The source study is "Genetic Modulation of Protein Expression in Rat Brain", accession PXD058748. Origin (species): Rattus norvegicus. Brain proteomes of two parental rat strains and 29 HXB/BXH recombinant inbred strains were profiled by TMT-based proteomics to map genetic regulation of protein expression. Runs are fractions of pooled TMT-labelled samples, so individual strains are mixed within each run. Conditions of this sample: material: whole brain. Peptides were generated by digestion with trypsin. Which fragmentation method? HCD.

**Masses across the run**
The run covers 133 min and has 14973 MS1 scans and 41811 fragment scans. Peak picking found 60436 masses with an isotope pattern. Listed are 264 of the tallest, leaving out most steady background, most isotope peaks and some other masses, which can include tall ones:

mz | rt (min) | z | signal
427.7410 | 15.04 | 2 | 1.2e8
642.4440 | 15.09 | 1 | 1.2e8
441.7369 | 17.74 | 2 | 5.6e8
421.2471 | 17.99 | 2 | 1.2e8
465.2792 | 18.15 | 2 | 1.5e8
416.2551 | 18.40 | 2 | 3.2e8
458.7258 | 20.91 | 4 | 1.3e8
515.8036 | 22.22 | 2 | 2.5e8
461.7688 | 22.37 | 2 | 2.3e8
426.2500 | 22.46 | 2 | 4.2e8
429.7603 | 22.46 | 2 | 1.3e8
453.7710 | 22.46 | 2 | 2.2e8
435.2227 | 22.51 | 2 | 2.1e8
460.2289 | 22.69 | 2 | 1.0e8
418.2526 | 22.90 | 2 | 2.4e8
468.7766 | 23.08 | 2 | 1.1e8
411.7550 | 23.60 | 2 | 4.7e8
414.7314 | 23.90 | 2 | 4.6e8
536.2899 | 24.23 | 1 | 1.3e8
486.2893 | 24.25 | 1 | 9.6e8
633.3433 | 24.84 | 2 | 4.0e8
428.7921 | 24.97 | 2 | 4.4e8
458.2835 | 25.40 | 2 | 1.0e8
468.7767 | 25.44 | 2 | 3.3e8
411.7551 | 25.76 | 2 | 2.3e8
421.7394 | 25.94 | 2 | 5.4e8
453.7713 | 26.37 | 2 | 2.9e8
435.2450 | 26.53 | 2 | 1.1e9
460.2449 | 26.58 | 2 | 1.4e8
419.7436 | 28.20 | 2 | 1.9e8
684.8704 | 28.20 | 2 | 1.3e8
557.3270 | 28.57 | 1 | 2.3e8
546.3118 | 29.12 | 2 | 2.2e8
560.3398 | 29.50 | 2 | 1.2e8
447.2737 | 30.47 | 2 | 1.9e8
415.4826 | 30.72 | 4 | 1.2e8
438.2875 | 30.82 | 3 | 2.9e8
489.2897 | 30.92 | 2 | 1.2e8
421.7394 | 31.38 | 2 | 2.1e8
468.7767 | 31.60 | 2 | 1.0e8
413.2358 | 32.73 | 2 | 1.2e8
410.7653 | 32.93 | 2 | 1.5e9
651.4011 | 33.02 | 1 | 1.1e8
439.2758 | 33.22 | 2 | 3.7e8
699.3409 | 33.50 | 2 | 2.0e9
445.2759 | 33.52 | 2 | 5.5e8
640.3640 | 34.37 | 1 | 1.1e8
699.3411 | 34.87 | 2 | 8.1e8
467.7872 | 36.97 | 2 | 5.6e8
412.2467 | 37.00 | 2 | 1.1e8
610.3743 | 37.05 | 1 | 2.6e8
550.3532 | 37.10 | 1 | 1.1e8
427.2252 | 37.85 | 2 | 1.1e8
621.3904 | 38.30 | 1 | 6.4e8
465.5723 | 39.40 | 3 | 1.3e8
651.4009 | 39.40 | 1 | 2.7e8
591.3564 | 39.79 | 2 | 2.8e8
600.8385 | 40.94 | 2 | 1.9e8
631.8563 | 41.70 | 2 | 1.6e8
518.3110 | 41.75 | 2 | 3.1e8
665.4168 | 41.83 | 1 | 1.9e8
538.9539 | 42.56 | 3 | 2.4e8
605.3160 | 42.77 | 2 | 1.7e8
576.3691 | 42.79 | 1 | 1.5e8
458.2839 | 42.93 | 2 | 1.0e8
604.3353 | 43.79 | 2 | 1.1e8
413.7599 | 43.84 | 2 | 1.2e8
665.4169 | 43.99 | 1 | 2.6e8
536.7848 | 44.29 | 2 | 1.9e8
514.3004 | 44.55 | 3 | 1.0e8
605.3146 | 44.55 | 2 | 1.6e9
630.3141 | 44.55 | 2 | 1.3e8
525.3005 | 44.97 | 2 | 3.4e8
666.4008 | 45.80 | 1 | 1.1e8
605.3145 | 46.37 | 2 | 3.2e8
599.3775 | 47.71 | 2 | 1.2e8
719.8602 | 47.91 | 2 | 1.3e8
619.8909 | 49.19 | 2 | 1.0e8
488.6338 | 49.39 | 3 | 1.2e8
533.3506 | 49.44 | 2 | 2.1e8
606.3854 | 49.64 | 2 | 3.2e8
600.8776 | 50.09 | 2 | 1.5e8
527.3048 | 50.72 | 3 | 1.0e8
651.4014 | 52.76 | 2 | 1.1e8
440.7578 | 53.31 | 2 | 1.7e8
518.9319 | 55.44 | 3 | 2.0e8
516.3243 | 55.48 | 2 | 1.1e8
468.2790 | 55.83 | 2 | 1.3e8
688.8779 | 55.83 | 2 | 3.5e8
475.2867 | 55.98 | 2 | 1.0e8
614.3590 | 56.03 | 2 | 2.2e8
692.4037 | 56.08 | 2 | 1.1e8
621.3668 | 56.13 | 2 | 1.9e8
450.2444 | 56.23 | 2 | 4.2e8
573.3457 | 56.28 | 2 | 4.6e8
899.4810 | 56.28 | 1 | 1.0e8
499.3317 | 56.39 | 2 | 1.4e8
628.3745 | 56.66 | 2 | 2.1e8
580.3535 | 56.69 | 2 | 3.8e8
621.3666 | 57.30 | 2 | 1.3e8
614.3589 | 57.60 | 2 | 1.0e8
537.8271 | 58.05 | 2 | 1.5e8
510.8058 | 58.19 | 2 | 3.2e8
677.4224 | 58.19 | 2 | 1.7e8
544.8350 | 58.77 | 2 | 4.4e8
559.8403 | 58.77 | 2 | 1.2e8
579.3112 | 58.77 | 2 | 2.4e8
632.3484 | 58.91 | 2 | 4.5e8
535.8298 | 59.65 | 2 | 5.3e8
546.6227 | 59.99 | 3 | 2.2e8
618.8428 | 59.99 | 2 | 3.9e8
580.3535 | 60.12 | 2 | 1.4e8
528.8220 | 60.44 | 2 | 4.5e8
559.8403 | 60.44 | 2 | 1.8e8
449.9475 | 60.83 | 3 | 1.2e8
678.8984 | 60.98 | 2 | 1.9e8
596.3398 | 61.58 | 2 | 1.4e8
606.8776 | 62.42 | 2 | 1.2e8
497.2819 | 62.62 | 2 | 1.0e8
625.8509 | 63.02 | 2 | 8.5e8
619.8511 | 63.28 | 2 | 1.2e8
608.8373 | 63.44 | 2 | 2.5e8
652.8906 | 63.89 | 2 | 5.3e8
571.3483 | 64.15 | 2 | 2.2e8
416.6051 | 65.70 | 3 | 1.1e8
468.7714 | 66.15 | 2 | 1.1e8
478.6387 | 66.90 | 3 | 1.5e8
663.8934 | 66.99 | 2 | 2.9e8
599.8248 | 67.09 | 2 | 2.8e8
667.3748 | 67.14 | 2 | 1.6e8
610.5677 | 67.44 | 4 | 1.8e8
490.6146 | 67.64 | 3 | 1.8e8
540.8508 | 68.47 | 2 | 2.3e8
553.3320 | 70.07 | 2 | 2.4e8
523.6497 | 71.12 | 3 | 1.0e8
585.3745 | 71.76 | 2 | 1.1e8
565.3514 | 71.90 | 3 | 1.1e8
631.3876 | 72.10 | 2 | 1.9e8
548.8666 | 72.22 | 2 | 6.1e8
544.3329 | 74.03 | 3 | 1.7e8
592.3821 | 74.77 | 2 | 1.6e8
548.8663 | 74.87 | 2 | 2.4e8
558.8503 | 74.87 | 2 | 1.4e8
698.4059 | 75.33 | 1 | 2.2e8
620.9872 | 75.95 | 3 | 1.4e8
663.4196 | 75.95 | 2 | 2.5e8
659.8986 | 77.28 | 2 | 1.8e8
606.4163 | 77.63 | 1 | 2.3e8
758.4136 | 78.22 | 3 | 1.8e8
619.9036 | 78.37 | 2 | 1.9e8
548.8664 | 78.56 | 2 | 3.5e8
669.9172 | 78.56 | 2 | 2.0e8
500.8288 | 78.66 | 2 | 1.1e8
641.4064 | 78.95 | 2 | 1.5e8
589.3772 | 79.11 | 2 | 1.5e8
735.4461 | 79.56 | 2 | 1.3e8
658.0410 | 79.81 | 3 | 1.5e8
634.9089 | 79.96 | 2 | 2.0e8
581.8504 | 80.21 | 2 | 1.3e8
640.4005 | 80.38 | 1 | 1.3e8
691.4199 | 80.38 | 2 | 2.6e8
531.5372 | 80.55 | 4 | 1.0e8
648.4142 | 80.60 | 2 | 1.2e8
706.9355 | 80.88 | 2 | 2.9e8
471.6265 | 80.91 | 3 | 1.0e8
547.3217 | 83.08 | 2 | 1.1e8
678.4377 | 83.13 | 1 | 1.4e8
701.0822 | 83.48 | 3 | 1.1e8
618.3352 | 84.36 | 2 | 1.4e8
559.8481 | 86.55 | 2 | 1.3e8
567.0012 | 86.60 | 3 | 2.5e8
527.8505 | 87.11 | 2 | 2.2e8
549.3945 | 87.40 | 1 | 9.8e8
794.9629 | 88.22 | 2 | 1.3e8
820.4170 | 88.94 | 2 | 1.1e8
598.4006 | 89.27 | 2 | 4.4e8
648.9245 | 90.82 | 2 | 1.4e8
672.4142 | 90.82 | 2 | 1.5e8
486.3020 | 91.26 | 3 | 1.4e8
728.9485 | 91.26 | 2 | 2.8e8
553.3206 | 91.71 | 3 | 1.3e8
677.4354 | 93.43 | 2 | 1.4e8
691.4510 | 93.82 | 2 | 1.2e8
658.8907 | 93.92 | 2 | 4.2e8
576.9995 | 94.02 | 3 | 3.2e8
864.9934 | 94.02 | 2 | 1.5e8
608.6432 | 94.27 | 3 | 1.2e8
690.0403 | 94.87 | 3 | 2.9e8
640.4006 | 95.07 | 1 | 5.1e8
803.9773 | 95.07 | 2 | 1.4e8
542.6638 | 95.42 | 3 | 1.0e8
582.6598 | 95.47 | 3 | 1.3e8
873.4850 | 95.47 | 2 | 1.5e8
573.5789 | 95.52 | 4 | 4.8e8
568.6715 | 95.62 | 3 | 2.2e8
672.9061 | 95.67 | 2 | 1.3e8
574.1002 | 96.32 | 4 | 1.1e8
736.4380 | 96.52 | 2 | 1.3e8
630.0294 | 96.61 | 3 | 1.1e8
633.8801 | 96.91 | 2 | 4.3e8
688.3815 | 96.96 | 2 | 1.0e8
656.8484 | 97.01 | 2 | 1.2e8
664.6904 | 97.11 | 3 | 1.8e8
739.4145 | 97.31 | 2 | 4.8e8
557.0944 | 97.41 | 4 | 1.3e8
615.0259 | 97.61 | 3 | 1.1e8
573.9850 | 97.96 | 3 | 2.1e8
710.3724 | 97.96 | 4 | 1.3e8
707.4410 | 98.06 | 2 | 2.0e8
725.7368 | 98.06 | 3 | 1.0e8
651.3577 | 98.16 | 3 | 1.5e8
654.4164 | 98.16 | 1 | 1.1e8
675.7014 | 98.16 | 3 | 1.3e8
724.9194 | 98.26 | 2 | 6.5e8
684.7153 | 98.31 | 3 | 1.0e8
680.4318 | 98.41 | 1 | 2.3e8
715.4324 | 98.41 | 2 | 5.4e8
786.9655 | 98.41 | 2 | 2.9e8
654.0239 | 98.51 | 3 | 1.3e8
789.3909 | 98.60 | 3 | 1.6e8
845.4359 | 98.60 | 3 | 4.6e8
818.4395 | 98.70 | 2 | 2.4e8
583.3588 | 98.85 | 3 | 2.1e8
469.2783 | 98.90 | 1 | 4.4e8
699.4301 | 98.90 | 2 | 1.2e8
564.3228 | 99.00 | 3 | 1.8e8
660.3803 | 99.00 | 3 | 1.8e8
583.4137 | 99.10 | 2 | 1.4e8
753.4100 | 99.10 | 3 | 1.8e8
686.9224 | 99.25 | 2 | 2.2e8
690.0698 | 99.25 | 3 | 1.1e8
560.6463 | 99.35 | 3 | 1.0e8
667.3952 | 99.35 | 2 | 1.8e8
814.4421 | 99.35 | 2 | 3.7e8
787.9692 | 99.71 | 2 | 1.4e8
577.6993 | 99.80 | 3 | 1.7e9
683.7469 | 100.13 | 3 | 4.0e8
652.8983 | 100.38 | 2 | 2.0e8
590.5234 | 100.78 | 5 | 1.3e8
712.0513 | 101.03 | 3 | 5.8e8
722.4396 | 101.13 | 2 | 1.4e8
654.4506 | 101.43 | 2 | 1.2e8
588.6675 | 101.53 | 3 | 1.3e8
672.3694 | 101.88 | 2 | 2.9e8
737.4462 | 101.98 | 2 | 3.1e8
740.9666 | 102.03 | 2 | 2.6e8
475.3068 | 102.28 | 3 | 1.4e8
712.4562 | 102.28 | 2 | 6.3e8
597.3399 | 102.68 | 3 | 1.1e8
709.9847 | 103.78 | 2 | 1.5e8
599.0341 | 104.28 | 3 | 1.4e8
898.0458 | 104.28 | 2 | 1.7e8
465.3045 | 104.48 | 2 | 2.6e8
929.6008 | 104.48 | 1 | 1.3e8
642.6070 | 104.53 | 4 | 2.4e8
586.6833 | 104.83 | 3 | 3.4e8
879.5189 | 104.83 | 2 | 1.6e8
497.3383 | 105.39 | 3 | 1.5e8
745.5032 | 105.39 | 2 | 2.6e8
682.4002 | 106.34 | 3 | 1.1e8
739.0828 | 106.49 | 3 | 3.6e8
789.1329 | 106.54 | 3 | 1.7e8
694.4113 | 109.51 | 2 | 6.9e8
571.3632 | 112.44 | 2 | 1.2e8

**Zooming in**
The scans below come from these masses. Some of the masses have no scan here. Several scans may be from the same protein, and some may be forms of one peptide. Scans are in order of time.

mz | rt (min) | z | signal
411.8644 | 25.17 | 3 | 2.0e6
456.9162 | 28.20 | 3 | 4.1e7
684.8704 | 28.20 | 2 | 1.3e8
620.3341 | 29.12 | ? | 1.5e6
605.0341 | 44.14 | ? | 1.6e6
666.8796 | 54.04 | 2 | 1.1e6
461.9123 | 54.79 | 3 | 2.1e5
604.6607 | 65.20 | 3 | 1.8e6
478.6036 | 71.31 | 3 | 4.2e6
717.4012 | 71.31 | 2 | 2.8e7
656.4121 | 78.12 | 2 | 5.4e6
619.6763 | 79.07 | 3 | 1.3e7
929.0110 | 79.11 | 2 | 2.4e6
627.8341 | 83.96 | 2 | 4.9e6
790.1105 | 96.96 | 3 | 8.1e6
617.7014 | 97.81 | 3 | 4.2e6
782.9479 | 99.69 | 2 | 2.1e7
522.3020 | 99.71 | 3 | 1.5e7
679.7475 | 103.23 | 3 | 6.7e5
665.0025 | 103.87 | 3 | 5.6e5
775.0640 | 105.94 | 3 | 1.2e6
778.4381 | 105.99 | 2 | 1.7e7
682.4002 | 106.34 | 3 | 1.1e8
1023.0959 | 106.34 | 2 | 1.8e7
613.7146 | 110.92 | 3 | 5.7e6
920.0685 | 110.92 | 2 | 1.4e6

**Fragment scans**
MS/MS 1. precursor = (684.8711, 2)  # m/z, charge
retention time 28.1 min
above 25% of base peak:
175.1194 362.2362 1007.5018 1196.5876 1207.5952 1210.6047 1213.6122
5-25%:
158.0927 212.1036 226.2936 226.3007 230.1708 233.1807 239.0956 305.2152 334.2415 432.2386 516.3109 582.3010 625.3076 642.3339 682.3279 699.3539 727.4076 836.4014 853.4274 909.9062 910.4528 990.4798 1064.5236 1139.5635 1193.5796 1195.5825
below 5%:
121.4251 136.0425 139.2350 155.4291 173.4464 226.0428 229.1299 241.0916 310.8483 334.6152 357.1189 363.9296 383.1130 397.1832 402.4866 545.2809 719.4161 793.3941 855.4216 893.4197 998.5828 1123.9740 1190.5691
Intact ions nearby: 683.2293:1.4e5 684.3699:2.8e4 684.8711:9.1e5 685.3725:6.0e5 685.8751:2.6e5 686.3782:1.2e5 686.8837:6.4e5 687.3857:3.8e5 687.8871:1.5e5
Candidate: (tmtpro)-GPGPGGPGGAGGAR, confident, 99%
Protein: Neurogranin (Nrgn, Q04940)
Explained peaks: {"b1": 362.24, "y1": 175.12, "y13": 1007.50, "y8": 642.33, "y11": 853.43, "b6": 727.41, "b3": 516.31, "y13-NH3": 990.48, "y12": 910.45, "y9": 699.35, "intact tag": 305.22, "int GPG": 212.10, "a1": 334.24, "y11-NH3": 836.40, "y1-NH3": 158.09, "y9-NH3": 682.33, "y8-NH3": 625.31, "y7": 545.28, "y2-NH3": 229.13, "y12-NH3": 893.42, "int PGGAGG": 397.18}

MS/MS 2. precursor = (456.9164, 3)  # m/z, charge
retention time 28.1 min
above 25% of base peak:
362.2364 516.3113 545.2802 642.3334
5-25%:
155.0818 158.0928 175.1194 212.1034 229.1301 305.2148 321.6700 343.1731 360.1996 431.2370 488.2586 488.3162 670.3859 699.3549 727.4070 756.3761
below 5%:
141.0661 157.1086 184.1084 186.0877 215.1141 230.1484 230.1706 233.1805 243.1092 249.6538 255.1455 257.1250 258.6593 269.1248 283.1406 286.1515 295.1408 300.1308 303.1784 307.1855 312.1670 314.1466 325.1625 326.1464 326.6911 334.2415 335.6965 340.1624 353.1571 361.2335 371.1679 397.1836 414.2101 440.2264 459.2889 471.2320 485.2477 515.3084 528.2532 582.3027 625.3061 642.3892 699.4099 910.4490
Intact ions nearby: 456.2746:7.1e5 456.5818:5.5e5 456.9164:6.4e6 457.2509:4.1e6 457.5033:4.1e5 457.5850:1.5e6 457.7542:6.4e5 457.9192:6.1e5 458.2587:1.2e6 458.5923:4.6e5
Same neutral mass as scan 1, in a different charge state and at about the same time. Shared peaks include that scan's b1, b3, b6, y1, y7, y8, y9 and y12.
Candidate: (tmtpro)-GPGPGGPGGAGGAR, confident, 99%
Protein: Neurogranin (Nrgn, Q04940)
Explained peaks: {"b3": 516.31, "y7": 545.28, "b1": 362.24, "y8": 642.33, "y10": 756.38, "int PG": 155.08, "y6": 488.26, "int GPG": 212.10, "y1": 175.12, "b6": 727.41, "y4": 360.20, "y8²⁺": 321.67, "y9": 699.35, "a3": 488.32, "b5": 670.39, "y1-NH3": 158.09, "y4-NH3": 343.17, "y5": 431.24, "intact tag": 305.21, "y2-NH3": 229.13, "y3-NH3": 286.15, "y7-NH3": 528.25, "int GPGG": 269.12, "a6": 699.41, "int PGGA": 283.14, "int GGA": 186.09, "a1": 334.24, "y8-NH3": 625.31, "int PGGAGG": 397.18, "y6-NH3": 471.23, "int PGGAG": 340.16, "int GGAG": 243.11, "y5-NH3": 414.21, "y1-H2O": 157.11, "y3": 303.18, "a5": 642.39, "b2": 459.29, "y12": 910.45, "int AGGA": 257.13}

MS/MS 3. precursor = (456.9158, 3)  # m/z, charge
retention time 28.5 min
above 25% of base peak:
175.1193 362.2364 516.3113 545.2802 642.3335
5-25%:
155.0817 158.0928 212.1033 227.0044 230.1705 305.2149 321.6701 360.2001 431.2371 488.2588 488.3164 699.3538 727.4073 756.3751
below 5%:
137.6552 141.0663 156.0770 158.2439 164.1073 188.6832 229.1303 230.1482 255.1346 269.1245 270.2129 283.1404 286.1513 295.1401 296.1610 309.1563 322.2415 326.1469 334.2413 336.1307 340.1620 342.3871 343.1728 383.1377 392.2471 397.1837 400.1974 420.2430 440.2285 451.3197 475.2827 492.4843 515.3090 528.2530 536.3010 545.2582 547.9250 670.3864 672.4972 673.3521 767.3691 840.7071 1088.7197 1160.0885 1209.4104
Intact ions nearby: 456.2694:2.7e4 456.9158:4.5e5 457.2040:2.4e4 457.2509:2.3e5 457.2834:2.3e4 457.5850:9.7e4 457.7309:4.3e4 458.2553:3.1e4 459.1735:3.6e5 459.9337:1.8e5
Same precursor as scan 2 and at about the same time. Recurring here: that scan's y4, y5, y6, y7, y8, y8²⁺, y9 and y10.
Candidate: (tmtpro)-GPGPGGPGGAGGAR, confident, 99%
Protein: Neurogranin (Nrgn, Q04940)
Explained peaks: {"b3": 516.31, "y7": 545.28, "b1": 362.24, "y8": 642.33, "y1": 175.12, "y6": 488.26, "y10": 756.38, "int PG": 155.08, "b6": 727.41, "y4": 360.20, "int GPG": 212.10, "y8²⁺": 321.67, "y1-NH3": 158.09, "y9": 699.35, "a3": 488.32, "intact tag": 305.21, "y5": 431.24, "b5": 670.39, "y2-NH3": 229.13, "y4-NH3": 343.17, "y7-NH3": 528.25, "a1": 334.24, "y3-NH3": 286.15, "int GPGG": 269.12, "int PGGAGG": 397.18, "int PGPG": 309.16, "int PGGAG": 340.16, "int PGGA": 283.14}

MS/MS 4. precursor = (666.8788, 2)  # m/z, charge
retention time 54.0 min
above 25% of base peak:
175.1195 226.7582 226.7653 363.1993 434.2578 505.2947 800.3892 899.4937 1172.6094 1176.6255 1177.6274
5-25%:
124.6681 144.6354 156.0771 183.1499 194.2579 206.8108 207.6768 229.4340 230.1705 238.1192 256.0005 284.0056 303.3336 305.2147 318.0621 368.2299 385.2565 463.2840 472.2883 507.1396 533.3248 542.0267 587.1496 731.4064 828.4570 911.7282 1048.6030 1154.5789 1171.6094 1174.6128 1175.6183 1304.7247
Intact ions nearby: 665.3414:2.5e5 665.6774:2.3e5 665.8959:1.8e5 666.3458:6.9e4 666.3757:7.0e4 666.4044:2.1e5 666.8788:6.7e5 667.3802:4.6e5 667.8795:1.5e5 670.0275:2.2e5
Candidate: (tmtpro)-EAPGTTSPLR, confident, 99%
Protein: RAS protein activator like 1 (Rasal1, D3ZHY9)
Explained peaks: {"y1": 175.12, "b1": 434.26, "y9": 899.49, "b2": 505.29, "y3-NH3": 368.23, "y8": 828.46, "intact tag": 305.21, "y4": 472.29, "y3": 385.26, "y7": 731.41}

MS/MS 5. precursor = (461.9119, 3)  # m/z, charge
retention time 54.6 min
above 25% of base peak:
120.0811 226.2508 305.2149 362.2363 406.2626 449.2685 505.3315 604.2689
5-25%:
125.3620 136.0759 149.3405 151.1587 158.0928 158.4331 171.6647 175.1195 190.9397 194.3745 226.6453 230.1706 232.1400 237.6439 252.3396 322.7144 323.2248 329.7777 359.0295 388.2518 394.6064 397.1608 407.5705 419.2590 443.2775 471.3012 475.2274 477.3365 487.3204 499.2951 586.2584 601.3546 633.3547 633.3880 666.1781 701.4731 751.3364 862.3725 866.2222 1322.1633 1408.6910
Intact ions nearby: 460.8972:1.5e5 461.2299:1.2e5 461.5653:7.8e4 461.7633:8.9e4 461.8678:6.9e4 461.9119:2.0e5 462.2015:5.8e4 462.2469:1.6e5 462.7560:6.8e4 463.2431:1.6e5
Candidate: (tmtpro)-TVQFEENGR, confident, 99%
Protein: T-complex protein 1 subunit gamma (Cct3, Q6P502)
Explained peaks: {"b1": 406.26, "F immonium": 120.08, "b2": 505.33, "intact tag": 305.21, "y5": 604.27, "y6": 751.34, "b3": 633.39, "y7-NH3": 862.37, "y1": 175.12, "y4": 475.23, "y1-NH3": 158.09, "y5-H2O": 586.26, "b2-H2O": 487.32, "y2": 232.14, "a2": 477.34}

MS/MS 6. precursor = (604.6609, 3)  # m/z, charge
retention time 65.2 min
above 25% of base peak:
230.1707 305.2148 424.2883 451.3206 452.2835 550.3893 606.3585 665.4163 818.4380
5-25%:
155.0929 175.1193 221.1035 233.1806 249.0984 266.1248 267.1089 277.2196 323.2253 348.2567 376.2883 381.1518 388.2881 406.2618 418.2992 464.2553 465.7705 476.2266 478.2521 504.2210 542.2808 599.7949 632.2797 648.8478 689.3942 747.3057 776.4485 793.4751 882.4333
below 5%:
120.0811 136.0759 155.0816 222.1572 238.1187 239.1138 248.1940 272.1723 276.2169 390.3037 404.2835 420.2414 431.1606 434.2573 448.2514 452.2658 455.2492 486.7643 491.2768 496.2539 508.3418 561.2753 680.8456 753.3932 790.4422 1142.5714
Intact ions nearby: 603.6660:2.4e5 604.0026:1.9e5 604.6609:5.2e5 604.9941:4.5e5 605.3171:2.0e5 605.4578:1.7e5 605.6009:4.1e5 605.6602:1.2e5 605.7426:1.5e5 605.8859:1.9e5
Candidate: (tmtpro)-FPGM(ox)EHQDVK(tmtpro), confident, 99%
Protein: RAS protein activator like 1 (Rasal1, D3ZHY9)
Explained peaks: {"b1": 452.28, "y1": 451.32, "intact tag": 305.21, "y3": 665.42, "a1": 424.29, "y2": 550.39, "b3": 606.36, "b5-CH4SO": 818.44, "y4": 793.48, "b4-CH4SO": 689.39, "int EH-H2O": 249.10, "y9-CH4SO²⁺": 648.85, "b5": 882.43, "int HQ": 266.12, "int EH": 267.11, "y5²⁺": 465.77, "int HQD": 381.15, "y4-NH3": 776.45, "b4": 753.39, "int PG": 155.08, "int EH-CO": 239.11, "F immonium": 120.08, "int PGM(ox)E": 431.16, "y9²⁺": 680.85}

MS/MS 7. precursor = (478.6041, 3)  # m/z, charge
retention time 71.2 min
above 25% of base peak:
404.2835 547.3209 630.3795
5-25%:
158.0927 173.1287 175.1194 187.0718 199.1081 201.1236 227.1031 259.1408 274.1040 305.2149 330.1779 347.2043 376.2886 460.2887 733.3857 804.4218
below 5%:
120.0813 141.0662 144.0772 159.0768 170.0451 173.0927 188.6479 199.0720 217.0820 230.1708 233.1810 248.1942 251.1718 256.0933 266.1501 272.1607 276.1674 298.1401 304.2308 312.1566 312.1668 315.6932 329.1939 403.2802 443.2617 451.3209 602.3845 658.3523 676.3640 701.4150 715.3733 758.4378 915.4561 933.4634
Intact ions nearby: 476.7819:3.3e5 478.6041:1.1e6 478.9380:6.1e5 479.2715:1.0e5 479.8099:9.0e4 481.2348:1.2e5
Candidate: (tmtpro)-VPEAGESLATR, confident, 99%
Protein: Microtubule-associated protein 1A (Map1a, P34926)
Explained peaks: {"b1": 404.28, "b3": 630.38, "y5": 547.32, "a1": 376.29, "y1": 175.12, "intact tag": 305.21, "y3": 347.20, "y7": 733.39, "y4": 460.29, "y8": 804.42, "int PE": 227.10, "y1-NH3": 158.09, "int SL-CO": 173.13, "int PE-CO": 199.11, "y2-NH3": 259.14, "int GE": 187.07, "int SL": 201.12, "y3-NH3": 330.18, "int GES": 274.10, "y2": 276.17, "y6": 676.36, "b5": 758.44, "a3": 602.38, "int GE-CO": 159.08, "int AT": 173.09, "y6-H2O": 658.35, "int GES-H2O": 256.09, "y7-H2O": 715.37, "int ES-H2O": 199.07, "b4": 701.42, "y9-H2O": 915.46, "y9": 933.46, "int SLA": 272.16, "y4-NH3": 443.26, "int ES": 217.08, "y3-H2O": 329.19, "int PEA": 298.14}

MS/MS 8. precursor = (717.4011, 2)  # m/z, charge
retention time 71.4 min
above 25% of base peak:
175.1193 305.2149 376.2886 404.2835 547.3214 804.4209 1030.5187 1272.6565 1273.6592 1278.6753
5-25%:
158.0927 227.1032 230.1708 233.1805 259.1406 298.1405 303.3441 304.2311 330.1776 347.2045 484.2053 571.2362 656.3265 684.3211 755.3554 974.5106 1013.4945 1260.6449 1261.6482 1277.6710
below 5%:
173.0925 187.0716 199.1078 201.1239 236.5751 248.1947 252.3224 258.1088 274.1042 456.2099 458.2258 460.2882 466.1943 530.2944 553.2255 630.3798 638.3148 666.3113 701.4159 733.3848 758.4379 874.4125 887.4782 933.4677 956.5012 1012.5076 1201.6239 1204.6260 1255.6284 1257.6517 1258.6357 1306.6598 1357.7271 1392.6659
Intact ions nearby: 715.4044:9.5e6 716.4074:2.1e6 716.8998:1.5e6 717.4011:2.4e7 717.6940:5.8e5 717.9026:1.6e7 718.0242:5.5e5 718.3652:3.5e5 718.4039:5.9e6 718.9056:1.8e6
Same neutral mass as scan 7, in a different charge state and at about the same time. Shared peaks include scan 7's b5, y1, y3, y4, y5, y7, y8 and y9.
Candidate: (tmtpro)-VPEAGESLATR, confident, 99%
Protein: Microtubule-associated protein 1A (Map1a, P34926)
Explained peaks: {"y10": 1030.52, "b1": 404.28, "a1": 376.29, "intact tag": 305.21, "y1": 175.12, "y8": 804.42, "y5": 547.32, "int PEA": 298.14, "int PEAGE": 484.21, "int PEAGES": 571.24, "int PE": 227.10, "y2-NH3": 259.14, "y10-NH3": 1013.49, "y3": 347.20, "y1-NH3": 158.09, "y3-NH3": 330.18, "b7": 974.51, "b4": 701.42, "b5": 758.44, "int GE": 187.07, "y10-H2O": 1012.51, "b3": 630.38, "b6": 887.48, "y4": 460.29, "int GES": 274.10, "int AT": 173.09, "y9-H2O²⁺": 458.23, "y7": 733.38, "y9": 933.47, "y5-NH3": 530.29, "int EAG": 258.11, "b7-H2O": 956.50, "int PE-CO": 199.11, "int SL": 201.12}

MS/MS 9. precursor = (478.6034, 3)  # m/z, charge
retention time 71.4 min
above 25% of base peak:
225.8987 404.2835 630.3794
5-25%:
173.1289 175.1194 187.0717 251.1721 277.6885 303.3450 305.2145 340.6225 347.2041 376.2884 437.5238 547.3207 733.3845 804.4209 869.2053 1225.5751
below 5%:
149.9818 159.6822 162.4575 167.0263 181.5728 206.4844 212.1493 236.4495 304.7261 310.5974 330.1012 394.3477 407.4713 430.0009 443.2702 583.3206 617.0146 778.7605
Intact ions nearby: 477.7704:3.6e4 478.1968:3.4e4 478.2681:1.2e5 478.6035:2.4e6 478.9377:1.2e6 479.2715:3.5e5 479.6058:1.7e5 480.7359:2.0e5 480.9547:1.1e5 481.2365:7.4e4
Same neutral mass as scan 8, in a different charge state and at about the same time. Shared peaks include that scan's b1, b3, y1, y3, y5, y7 and y8.
Candidate: (tmtpro)-VPEAGESLATR, confident, 99%
Protein: Microtubule-associated protein 1A (Map1a, P34926)
Explained peaks: {"b1": 404.28, "b3": 630.38, "a1": 376.29, "y1": 175.12, "y5": 547.32, "y3": 347.20, "y7": 733.38, "intact tag": 305.21, "int GE": 187.07, "y8": 804.42}

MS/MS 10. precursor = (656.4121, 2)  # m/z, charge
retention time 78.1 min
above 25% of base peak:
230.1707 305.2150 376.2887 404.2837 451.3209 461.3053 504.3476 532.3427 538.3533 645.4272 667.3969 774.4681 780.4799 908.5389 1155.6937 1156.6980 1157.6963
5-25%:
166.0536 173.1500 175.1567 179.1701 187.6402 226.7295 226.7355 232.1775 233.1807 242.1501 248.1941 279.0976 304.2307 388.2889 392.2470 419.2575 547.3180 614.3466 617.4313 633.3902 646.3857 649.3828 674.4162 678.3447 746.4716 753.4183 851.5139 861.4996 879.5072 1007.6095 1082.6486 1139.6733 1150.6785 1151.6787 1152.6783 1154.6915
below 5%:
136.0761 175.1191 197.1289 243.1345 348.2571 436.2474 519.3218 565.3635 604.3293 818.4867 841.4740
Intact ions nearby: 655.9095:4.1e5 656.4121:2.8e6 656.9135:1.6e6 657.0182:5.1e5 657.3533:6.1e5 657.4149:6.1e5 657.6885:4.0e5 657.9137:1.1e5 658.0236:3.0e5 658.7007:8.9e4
Candidate: (tmtpro)-VGALESK(tmtpro), confident, 98%
Protein: Nuclear distribution protein nudE-like 1 (Ndel1, Q78PB6) (or a close relative)
Explained peaks: {"intact tag": 305.22, "b1": 404.28, "b3": 532.34, "a1": 376.29, "y1": 451.32, "y2": 538.35, "b2": 461.31, "b4": 645.43, "y6": 908.54, "b5": 774.47, "y3": 667.40, "a3": 504.35, "y4": 780.48, "b6": 861.50, "a4": 617.43, "a5": 746.47, "y3-H2O": 649.38, "y5": 851.51, "int GAL": 242.15, "int LE": 243.13}

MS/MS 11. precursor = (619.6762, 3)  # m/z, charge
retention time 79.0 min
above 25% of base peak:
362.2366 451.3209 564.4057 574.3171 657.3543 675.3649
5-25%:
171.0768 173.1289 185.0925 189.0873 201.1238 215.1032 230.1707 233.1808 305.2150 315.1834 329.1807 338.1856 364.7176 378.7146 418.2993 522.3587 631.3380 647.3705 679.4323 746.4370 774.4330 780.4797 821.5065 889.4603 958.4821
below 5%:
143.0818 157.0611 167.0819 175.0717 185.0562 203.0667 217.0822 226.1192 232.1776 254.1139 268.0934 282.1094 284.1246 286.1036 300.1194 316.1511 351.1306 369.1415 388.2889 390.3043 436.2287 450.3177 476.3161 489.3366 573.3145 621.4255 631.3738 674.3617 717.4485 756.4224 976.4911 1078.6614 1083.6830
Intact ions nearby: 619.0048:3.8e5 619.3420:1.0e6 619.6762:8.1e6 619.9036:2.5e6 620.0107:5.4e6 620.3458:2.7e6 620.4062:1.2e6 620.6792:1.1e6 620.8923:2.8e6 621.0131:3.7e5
Candidate: (tmtpro)-GPDTVDSTTDIK(tmtpro), confident, 99%
Protein: Lysosome-associated membrane glycoprotein 1 (Lamp1, P14562)
Explained peaks: {"y1": 451.32, "b4": 675.36, "b3": 574.32, "b4-H2O": 657.35, "y2": 564.41, "b1": 362.24, "y3": 679.43, "b6": 889.46, "b5": 774.43, "intact tag": 305.22, "y4": 780.48, "int ST-H2O": 171.08, "a5": 746.44, "b7-H2O": 958.48, "int TV": 201.12, "int VD": 215.10, "int ST": 189.09, "int TV-CO": 173.13, "a4": 647.37, "int DTV": 316.15, "int DT": 217.08, "b5-H2O": 756.42, "b7": 976.49, "int DS": 203.07, "int DS-CO": 175.07, "int DS-H2O": 185.06}

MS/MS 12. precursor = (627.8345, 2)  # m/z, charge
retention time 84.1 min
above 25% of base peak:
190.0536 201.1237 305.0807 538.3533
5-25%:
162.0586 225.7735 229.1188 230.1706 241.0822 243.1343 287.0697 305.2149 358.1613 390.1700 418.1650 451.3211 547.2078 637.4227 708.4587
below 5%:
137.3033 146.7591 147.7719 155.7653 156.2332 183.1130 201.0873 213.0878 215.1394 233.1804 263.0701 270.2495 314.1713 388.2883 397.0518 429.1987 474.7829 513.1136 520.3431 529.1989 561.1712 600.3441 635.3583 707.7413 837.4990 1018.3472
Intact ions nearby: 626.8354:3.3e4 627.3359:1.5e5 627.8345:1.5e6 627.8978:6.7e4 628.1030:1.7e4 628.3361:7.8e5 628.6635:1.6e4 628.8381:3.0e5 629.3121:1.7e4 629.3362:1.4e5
Candidate: (ac)-M(ox)DLEAVSK(tmtpro), confident, 99%
Protein: Phosphoacetylglucosamine mutase (Pgm3, A6I1U8)
Explained peaks: {"b2": 305.08, "b1": 190.05, "y2": 538.35, "int DL-CO": 201.12, "y1": 451.32, "b3": 418.17, "int DL": 229.12, "a3": 390.17, "int DLE": 358.16, "y3": 637.42, "y4": 708.46, "intact tag": 305.21, "b4": 547.21, "int LE": 243.13, "b2-H2O": 287.07, "a1": 162.06, "b2-CH4SO": 241.08, "y5": 837.50, "int LEA": 314.17, "int EA": 201.09, "int DLEA": 429.20, "b4-H2O": 529.20, "y2-H2O": 520.34, "int LE-CO": 215.14}

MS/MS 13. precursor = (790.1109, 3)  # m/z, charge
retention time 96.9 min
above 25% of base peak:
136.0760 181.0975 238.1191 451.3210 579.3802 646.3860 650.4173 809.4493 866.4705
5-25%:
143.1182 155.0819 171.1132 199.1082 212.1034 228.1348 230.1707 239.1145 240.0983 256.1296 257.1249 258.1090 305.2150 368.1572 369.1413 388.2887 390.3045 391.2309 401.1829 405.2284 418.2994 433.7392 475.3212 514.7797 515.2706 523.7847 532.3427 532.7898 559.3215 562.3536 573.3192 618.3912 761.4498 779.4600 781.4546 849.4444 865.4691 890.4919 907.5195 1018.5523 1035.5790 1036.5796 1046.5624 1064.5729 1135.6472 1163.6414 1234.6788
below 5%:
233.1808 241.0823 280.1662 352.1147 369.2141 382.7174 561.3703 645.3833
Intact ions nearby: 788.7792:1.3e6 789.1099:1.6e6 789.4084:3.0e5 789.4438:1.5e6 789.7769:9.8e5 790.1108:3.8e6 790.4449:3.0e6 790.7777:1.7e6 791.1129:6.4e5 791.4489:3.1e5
Candidate: (tmtpro)-LGGNYGPTVAVQQEAQK(tmtpro), confident, 99%
Protein: Branched-chain-amino-acid aminotransferase, mitochondrial (Bcat2, O35854)
Explained peaks: {"b6": 866.47, "b4": 646.39, "b5": 809.45, "y1": 451.32, "y3": 650.42, "int GPT-H2O": 238.12, "int PT-H2O": 181.10, "Y immonium": 136.08, "y2": 579.38, "int VA": 171.11, "b1": 418.30, "b8-H2O": 1046.56, "y4": 779.46, "int QE-H2O": 240.10, "a5": 781.45, "intact tag": 305.22, "y2-NH3": 562.35, "b8": 1064.57, "int VQ": 228.13, "int PT": 199.11, "b6-NH3": 849.44, "b10": 1234.68, "b3": 532.34, "y5": 907.52, "int QQ": 257.12, "b2": 475.32, "b9": 1163.64, "int GPT": 256.13, "int VA-CO": 143.12, "y5-NH3": 890.49, "int GP": 155.08, "y6-NH3": 1018.55, "int QE": 258.11, "a1": 390.30, "a8": 1036.58, "a4": 618.39, "a9": 1135.65, "y6": 1035.58, "y4-H2O": 761.45, "int PTVA": 369.21, "y2-H2O": 561.37}

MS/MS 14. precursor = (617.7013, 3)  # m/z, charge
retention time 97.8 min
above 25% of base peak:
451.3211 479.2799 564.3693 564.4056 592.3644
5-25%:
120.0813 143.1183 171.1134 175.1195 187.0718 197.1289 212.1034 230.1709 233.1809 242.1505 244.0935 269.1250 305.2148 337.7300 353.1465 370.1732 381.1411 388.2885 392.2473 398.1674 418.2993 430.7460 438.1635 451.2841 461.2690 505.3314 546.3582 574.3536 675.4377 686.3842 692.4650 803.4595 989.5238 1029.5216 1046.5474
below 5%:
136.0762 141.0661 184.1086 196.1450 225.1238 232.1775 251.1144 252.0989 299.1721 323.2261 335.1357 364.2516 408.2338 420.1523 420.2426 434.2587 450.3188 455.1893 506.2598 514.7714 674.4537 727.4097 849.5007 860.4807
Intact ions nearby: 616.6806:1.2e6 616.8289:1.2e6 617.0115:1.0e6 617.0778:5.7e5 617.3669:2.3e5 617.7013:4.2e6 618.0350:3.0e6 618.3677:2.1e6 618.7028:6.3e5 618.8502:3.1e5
Candidate: (tmtpro)-SSLPNGEGLQLK(tmtpro), confident, 99%
Protein: Protein phosphatase 1H (Ppm1h, Q5M821)
Explained peaks: {"b3": 592.36, "y1": 451.32, "b2": 479.28, "y2": 564.41, "a3": 564.37, "int PN": 212.10, "b1": 392.25, "intact tag": 305.21, "b3-H2O": 574.35, "b2-H2O": 461.27, "int PNG": 269.13, "int GL-CO": 143.12, "y3-NH3": 675.44, "b8": 1046.55, "y3": 692.47, "int GE": 187.07, "b5": 803.46, "int GEG": 244.09, "int PNGE": 398.17, "a2": 451.28, "int GL": 171.11, "b8-NH3": 1029.52, "int LQ": 242.15, "b7": 989.52, "b6": 860.48, "int PN-CO": 184.11, "int PNGEG": 455.19, "int GLQ": 299.17, "y3-H2O": 674.45, "a1": 364.25}

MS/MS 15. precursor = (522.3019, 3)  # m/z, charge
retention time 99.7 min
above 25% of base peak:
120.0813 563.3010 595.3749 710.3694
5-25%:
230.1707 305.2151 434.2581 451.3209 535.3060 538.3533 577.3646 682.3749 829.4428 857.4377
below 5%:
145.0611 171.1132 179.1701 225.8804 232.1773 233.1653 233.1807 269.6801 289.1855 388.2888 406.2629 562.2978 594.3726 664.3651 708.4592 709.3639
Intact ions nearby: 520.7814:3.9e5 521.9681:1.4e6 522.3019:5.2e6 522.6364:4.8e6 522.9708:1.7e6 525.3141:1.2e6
Candidate: (tmtpro)-EEFFIGSK(tmtpro), confident, 99%
Protein: Ceruloplasmin (Cp, P13635)
Explained peaks: {"F immonium": 120.08, "b2": 563.30, "b3": 710.37, "y3": 595.37, "a3": 682.37, "b1": 434.26, "y1": 451.32, "b4": 857.44, "a4": 829.44, "y2": 538.35, "a2": 535.31, "intact tag": 305.22, "y3-H2O": 577.36, "y4": 708.46, "a1": 406.26, "int IG": 171.11, "y3-H2O²⁺": 289.19, "int GS": 145.06, "y2²⁺": 269.68}

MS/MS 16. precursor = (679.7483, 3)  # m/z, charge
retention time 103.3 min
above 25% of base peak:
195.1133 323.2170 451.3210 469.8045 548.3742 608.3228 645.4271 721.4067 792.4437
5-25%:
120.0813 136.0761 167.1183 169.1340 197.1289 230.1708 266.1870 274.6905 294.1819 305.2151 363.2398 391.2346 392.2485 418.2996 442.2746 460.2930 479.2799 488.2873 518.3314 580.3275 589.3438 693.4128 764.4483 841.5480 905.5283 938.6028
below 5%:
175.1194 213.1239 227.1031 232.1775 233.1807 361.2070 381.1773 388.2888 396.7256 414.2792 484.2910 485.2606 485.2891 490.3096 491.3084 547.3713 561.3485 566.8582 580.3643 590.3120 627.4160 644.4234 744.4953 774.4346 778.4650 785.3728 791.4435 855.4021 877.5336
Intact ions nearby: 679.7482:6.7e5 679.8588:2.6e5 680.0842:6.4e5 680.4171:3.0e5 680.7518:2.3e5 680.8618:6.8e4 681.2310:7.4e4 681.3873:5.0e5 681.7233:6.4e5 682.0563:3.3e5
Candidate: (tmtpro)-SSEIALPPPPVPPK(tmtpro), confident, 99%
Protein: GRB2 associated regulator of MAPK1 subtype 1 (Garem1, A0A8I6AHF4)
Explained peaks: {"y3": 645.43, "b5": 792.44, "b3": 608.32, "b4": 721.41, "y1": 451.32, "y2": 548.37, "y6²⁺": 469.80, "y3²⁺": 323.22, "int PP": 195.11, "b6": 905.53, "int PPV": 294.18, "int PPPV": 391.23, "y6": 938.60, "intact tag": 305.22, "y2²⁺": 274.69, "int PP-CO": 167.12, "a3": 580.33, "a4": 693.41, "b1": 392.25, "int PV-CO": 169.13, "a5": 764.45, "int PPPPV": 488.29, "y7²⁺": 518.33, "b2": 479.28, "int PV": 197.13, "y5": 841.55, "b5-H2O": 774.43, "a6": 877.53, "y8²⁺": 566.86, "y4": 744.50, "b3-H2O": 590.31, "y3-H2O": 627.42}

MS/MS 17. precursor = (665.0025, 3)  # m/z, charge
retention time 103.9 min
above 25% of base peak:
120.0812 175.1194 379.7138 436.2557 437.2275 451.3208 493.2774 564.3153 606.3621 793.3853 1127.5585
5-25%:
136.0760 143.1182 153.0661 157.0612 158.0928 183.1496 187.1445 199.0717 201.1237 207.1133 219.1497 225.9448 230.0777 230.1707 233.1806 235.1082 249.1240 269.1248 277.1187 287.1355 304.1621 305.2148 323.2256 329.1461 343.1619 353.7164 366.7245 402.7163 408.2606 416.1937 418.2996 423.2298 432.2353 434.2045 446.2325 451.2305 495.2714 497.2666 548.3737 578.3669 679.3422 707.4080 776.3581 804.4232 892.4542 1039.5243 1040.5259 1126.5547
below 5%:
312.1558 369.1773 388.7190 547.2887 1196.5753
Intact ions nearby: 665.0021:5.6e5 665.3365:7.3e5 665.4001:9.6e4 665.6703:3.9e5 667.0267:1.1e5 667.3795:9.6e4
Candidate: (tmtpro)-MGIM(ox)NSFVNDIFER, confident, 99%
Protein: Histone H2B type 1 (Q00715)
Explained peaks: {"b2": 493.28, "F immonium": 120.08, "y4": 564.32, "y1": 175.12, "b1": 436.26, "y6": 793.39, "y9 M+1": 1127.56, "b3": 606.36, "intact tag": 305.21, "y9": 1126.55, "y7": 892.45, "a3": 578.37, "y3": 451.23, "y5": 679.34, "y3-NH3": 434.20, "a1": 408.26, "y8 M+1": 1040.53, "int ND": 230.08, "int VND": 329.15, "int SF-CO": 207.11, "y8": 1039.52, "int NDI": 343.16, "int FE": 277.12, "y2-NH3": 287.14, "y2": 304.16, "y1-NH3": 158.09, "int SF": 235.11, "int FE-CO": 249.12, "y6-NH3": 776.36, "y4-NH3": 547.29}

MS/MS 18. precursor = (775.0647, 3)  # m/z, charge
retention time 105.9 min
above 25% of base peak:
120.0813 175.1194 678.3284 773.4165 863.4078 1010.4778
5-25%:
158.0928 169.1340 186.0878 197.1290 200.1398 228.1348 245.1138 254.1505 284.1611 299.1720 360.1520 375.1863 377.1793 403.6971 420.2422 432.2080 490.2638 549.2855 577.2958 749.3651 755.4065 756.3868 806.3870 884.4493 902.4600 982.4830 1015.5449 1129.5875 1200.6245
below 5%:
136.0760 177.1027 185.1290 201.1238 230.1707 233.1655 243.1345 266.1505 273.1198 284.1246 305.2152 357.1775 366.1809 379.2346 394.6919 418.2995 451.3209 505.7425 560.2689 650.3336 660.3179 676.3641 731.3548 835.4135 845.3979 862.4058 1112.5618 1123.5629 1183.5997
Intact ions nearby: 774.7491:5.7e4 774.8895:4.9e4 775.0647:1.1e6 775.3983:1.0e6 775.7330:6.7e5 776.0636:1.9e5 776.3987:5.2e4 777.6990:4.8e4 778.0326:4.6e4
Candidate: (tmtpro)-DEEAGGFIANLEPVSLSDR, confident, 99%
Protein: Exosome complex component RRP4 (Exosc2, A6JU28)
Explained peaks: {"b6": 863.41, "F immonium": 120.08, "y7": 773.42, "b7": 1010.48, "y1": 175.12, "b3": 678.33, "a7": 982.48, "y8": 902.46, "b1": 420.24, "b5": 806.39, "y5": 577.30, "y11": 1200.62, "b4": 749.37, "int AN": 186.09, "y10": 1129.59, "int PV-CO": 169.13, "b2": 549.29, "int PVS": 284.16, "y9": 1015.54, "y8-H2O": 884.45, "int IAN": 299.17, "y3": 377.18, "int PV": 197.13, "y3-NH3": 360.15, "y4": 490.26, "y7-H2O": 755.41, "y1-NH3": 158.09, "int NL-CO": 200.14, "int NL": 228.13, "y7-NH3": 756.39, "y6": 676.36, "b3-H2O": 660.32, "b4-H2O": 731.35, "y11-NH3": 1183.60, "int PVS-H2O": 266.15, "b8": 1123.56, "b6-H2O": 845.40, "a6": 835.41, "int SL": 201.12, "a3": 650.33, "intact tag": 305.22, "y10-NH3": 1112.56, "int NLE": 357.18, "y2-NH3": 273.12, "int IA": 185.13, "y5-NH3": 560.27, "int LE": 243.13}

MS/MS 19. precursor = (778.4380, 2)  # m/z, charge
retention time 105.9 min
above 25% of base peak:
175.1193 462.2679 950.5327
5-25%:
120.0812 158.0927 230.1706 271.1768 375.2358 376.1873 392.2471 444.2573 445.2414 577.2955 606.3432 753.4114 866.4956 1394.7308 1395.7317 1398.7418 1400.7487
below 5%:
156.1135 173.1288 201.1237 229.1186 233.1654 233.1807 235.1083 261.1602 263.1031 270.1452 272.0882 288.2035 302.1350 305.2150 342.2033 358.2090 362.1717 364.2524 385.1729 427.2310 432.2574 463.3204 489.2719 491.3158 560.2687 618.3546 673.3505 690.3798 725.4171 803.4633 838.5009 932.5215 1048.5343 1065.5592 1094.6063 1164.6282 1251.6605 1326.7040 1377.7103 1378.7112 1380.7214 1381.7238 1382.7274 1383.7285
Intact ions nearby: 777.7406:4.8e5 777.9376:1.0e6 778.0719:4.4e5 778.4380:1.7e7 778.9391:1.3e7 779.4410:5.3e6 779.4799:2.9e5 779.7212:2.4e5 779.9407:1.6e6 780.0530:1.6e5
Candidate: (tmtpro)-SVDFLLDSSLR, confident, 99%
Protein: Mitochondrial fission process protein 1 (Mtfp1, A0ABK0M5K9)
Explained peaks: {"y4": 462.27, "y8": 950.53, "y1": 175.12, "b4": 753.41, "b3": 606.34, "b5": 866.50, "b1": 392.25, "F immonium": 120.08, "y2-NH3": 271.18, "y1-NH3": 158.09, "y4-H2O": 444.26, "y5": 577.30, "y3": 375.24, "int DFL": 376.19, "y4-NH3": 445.24, "y2": 288.20, "y7": 803.46, "intact tag": 305.22, "y5-NH3": 560.27, "int SL-CO": 173.13, "int DF": 263.10, "y9": 1065.56, "int FL": 261.16, "y3-NH3": 358.21, "int DFLL": 489.27, "int VDF": 362.17, "y6": 690.38, "a4": 725.42, "b7": 1094.61, "b2": 491.32, "int SL": 201.12, "a1": 364.25, "y8-H2O": 932.52, "y10": 1164.63, "a2": 463.32, "int FL-CO": 233.17, "int LD": 229.12, "a5": 838.50, "int LLD": 342.20, "int DF-CO": 235.11, "y9-NH3": 1048.53, "y6-NH3": 673.35}

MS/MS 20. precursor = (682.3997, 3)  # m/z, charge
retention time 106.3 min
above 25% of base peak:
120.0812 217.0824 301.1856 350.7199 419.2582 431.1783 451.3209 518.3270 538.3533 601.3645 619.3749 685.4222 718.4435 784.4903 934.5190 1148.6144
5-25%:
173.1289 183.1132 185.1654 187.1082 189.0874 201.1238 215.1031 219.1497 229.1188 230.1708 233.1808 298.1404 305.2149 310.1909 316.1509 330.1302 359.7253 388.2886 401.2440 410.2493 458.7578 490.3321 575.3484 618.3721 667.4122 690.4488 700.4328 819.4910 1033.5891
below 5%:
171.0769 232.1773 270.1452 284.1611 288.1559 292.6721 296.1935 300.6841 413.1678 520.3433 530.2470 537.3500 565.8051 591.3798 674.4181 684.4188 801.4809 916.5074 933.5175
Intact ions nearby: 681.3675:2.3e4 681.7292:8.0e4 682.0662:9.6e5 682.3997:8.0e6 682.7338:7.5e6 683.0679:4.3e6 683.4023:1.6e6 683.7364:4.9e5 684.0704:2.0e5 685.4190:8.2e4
Candidate: (tmtpro)-NVTVTDVDIVFSK(tmtpro), confident, 99%
Protein: Tubulin polymerization-promoting protein (Tppp, D3ZQL7)
Explained peaks: {"b3": 619.37, "y2": 538.35, "b4": 718.44, "y3": 685.42, "b6": 934.52, "b8": 1148.61, "b2": 518.33, "y1": 451.32, "b3-H2O": 601.36, "b1": 419.26, "int TD": 217.08, "int TDVD": 431.18, "F immonium": 120.08, "y4": 784.49, "b5": 819.49, "int VT": 201.12, "b4-H2O": 700.43, "int DV": 215.10, "int DV-CO": 187.11, "int VTD": 316.15, "a2": 490.33, "intact tag": 305.21, "int DVD": 330.13, "a4": 690.45, "int VTD-H2O": 298.14, "int TD-CO": 189.09, "int VT-H2O": 183.11, "int DI": 229.12, "int VT-CO": 173.13, "b7": 1033.59, "y3-H2O": 667.41, "b5-H2O": 801.48, "a3": 591.38, "b6-H2O": 916.51, "y2-H2O": 520.34}

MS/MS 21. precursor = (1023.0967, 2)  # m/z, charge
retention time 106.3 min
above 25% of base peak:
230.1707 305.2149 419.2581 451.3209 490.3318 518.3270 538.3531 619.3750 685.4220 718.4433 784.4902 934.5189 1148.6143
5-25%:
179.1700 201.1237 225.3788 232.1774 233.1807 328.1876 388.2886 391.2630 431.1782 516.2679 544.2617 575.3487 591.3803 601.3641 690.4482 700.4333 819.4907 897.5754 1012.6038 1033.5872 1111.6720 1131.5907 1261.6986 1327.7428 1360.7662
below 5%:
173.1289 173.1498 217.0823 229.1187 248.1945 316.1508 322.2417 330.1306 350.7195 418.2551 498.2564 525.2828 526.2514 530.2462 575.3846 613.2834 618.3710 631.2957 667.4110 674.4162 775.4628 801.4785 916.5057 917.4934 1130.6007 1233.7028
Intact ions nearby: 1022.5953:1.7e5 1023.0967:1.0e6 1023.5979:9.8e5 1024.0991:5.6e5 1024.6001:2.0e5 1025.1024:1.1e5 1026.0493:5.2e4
The same neutral mass as scan 20, at another charge and at about the same time. The peaks in common include scan 20's b5, b6, b7, b8, y1, y2, y3 and y4.
Candidate: (tmtpro)-NVTVTDVDIVFSK(tmtpro), confident, 99%
Protein: Tubulin polymerization-promoting protein (Tppp, D3ZQL7)
Explained peaks: {"b1": 419.26, "b3": 619.38, "b8": 1148.61, "b2": 518.33, "y3": 685.42, "b6": 934.52, "y2": 538.35, "b4": 718.44, "y1": 451.32, "intact tag": 305.21, "a2": 490.33, "y4": 784.49, "b3-H2O": 601.36, "b5": 819.49, "b9": 1261.70, "y5": 897.58, "int TDVD": 431.18, "a4": 690.45, "a1": 391.26, "b4-H2O": 700.43, "b7": 1033.59, "y6": 1012.60, "b10": 1360.77, "y9": 1327.74, "y7": 1111.67, "int VT": 201.12, "a3": 591.38, "int VDI": 328.19, "b8-NH3": 1131.59, "int TD": 217.08, "int VTD": 316.15, "int DVD": 330.13, "b6-NH3": 917.49, "b6-H2O": 916.51, "b8-H2O": 1130.60, "a9": 1233.70, "b5-H2O": 801.48, "int DI": 229.12, "y3-H2O": 667.41, "int VT-CO": 173.13}

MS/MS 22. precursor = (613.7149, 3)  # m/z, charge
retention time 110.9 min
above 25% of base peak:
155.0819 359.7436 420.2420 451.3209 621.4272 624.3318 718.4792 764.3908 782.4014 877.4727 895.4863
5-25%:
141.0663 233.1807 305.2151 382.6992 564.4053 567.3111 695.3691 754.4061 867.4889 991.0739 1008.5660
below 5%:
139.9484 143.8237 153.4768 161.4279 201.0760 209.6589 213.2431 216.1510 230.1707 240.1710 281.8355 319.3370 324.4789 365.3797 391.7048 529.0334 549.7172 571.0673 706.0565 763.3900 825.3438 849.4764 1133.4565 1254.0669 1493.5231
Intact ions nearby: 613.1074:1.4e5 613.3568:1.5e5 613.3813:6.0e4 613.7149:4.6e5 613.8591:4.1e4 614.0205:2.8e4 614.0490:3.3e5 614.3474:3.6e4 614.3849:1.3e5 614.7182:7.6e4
Candidate: (tmtpro)-DFGASLLLPGLK(tmtpro), confident, 99%
Protein: Small ribosomal subunit protein mS27 (Mrps27, D4A3E8)
Explained peaks: {"b5": 782.40, "b5-H2O": 764.39, "y4": 718.48, "b6": 895.49, "y1": 451.32, "y3": 621.43, "int PG": 155.08, "y4²⁺": 359.74, "b6-H2O": 877.47, "b3": 624.33, "b1": 420.24, "b4": 695.37, "y2": 564.41, "b2": 567.31, "intact tag": 305.22, "a6": 867.49, "a5": 754.41, "b7": 1008.57}

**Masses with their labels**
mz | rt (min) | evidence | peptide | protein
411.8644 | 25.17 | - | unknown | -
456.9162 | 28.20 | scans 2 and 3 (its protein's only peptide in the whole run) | (tmtpro)-GPGPGGPGGAGGAR | Nrgn (rests on one peptide)
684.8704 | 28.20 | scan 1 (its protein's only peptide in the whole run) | (tmtpro)-GPGPGGPGGAGGAR | Nrgn (rests on one peptide)
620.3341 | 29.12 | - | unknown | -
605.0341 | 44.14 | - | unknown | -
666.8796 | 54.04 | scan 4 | (tmtpro)-EAPGTTSPLR | Rasal1
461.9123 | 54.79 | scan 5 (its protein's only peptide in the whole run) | (tmtpro)-TVQFEENGR | Cct3 (rests on one peptide)
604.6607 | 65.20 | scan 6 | (tmtpro)-FPGM(ox)EHQDVK(tmtpro) | Rasal1
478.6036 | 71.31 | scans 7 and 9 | (tmtpro)-VPEAGESLATR | Map1a
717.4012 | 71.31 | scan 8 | (tmtpro)-VPEAGESLATR | Map1a
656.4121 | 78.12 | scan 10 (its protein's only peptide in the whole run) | (tmtpro)-VGALESK(tmtpro) | Ndel1 (or a close relative) (rests on one peptide)
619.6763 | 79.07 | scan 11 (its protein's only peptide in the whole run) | (tmtpro)-GPDTVDSTTDIK(tmtpro) | Lamp1 (rests on one peptide)
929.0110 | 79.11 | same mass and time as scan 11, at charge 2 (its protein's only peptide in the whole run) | (tmtpro)-GPDTVDSTTDIK(tmtpro) | Lamp1 (rests on one peptide)
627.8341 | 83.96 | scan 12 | (ac)-M(ox)DLEAVSK(tmtpro) | Pgm3
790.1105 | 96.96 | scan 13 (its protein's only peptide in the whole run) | (tmtpro)-LGGNYGPTVAVQQEAQK(tmtpro) | Bcat2 (rests on one peptide)
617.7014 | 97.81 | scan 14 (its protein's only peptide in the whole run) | (tmtpro)-SSLPNGEGLQLK(tmtpro) | Ppm1h (rests on one peptide)
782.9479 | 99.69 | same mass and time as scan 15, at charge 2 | (tmtpro)-EEFFIGSK(tmtpro) | Cp
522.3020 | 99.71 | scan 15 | (tmtpro)-EEFFIGSK(tmtpro) | Cp
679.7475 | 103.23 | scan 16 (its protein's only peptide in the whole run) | (tmtpro)-SSEIALPPPPVPPK(tmtpro) | Garem1 (rests on one peptide)
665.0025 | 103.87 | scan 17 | (tmtpro)-MGIM(ox)NSFVNDIFER | Histone H2B type 1 (Q00715)
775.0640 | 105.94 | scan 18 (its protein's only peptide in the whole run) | (tmtpro)-DEEAGGFIANLEPVSLSDR | Exosc2 (rests on one peptide)
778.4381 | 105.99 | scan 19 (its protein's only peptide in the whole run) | (tmtpro)-SVDFLLDSSLR | Mtfp1 (rests on one peptide)
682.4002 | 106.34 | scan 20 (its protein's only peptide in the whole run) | (tmtpro)-NVTVTDVDIVFSK(tmtpro) | Tppp (rests on one peptide)
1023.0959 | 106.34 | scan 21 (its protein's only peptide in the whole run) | (tmtpro)-NVTVTDVDIVFSK(tmtpro) | Tppp (rests on one peptide)
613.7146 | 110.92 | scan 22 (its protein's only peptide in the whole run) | (tmtpro)-DFGASLLLPGLK(tmtpro) | Mrps27 (rests on one peptide)
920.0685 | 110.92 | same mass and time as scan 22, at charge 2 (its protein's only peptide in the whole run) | (tmtpro)-DFGASLLLPGLK(tmtpro) | Mrps27 (rests on one peptide)

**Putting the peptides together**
- Scans 4 and 6: 2 peptides of RAS protein activator like 1 (Rasal1, D3ZHY9). These scans cover residues 188-197 and 451-460 of its 801 residues.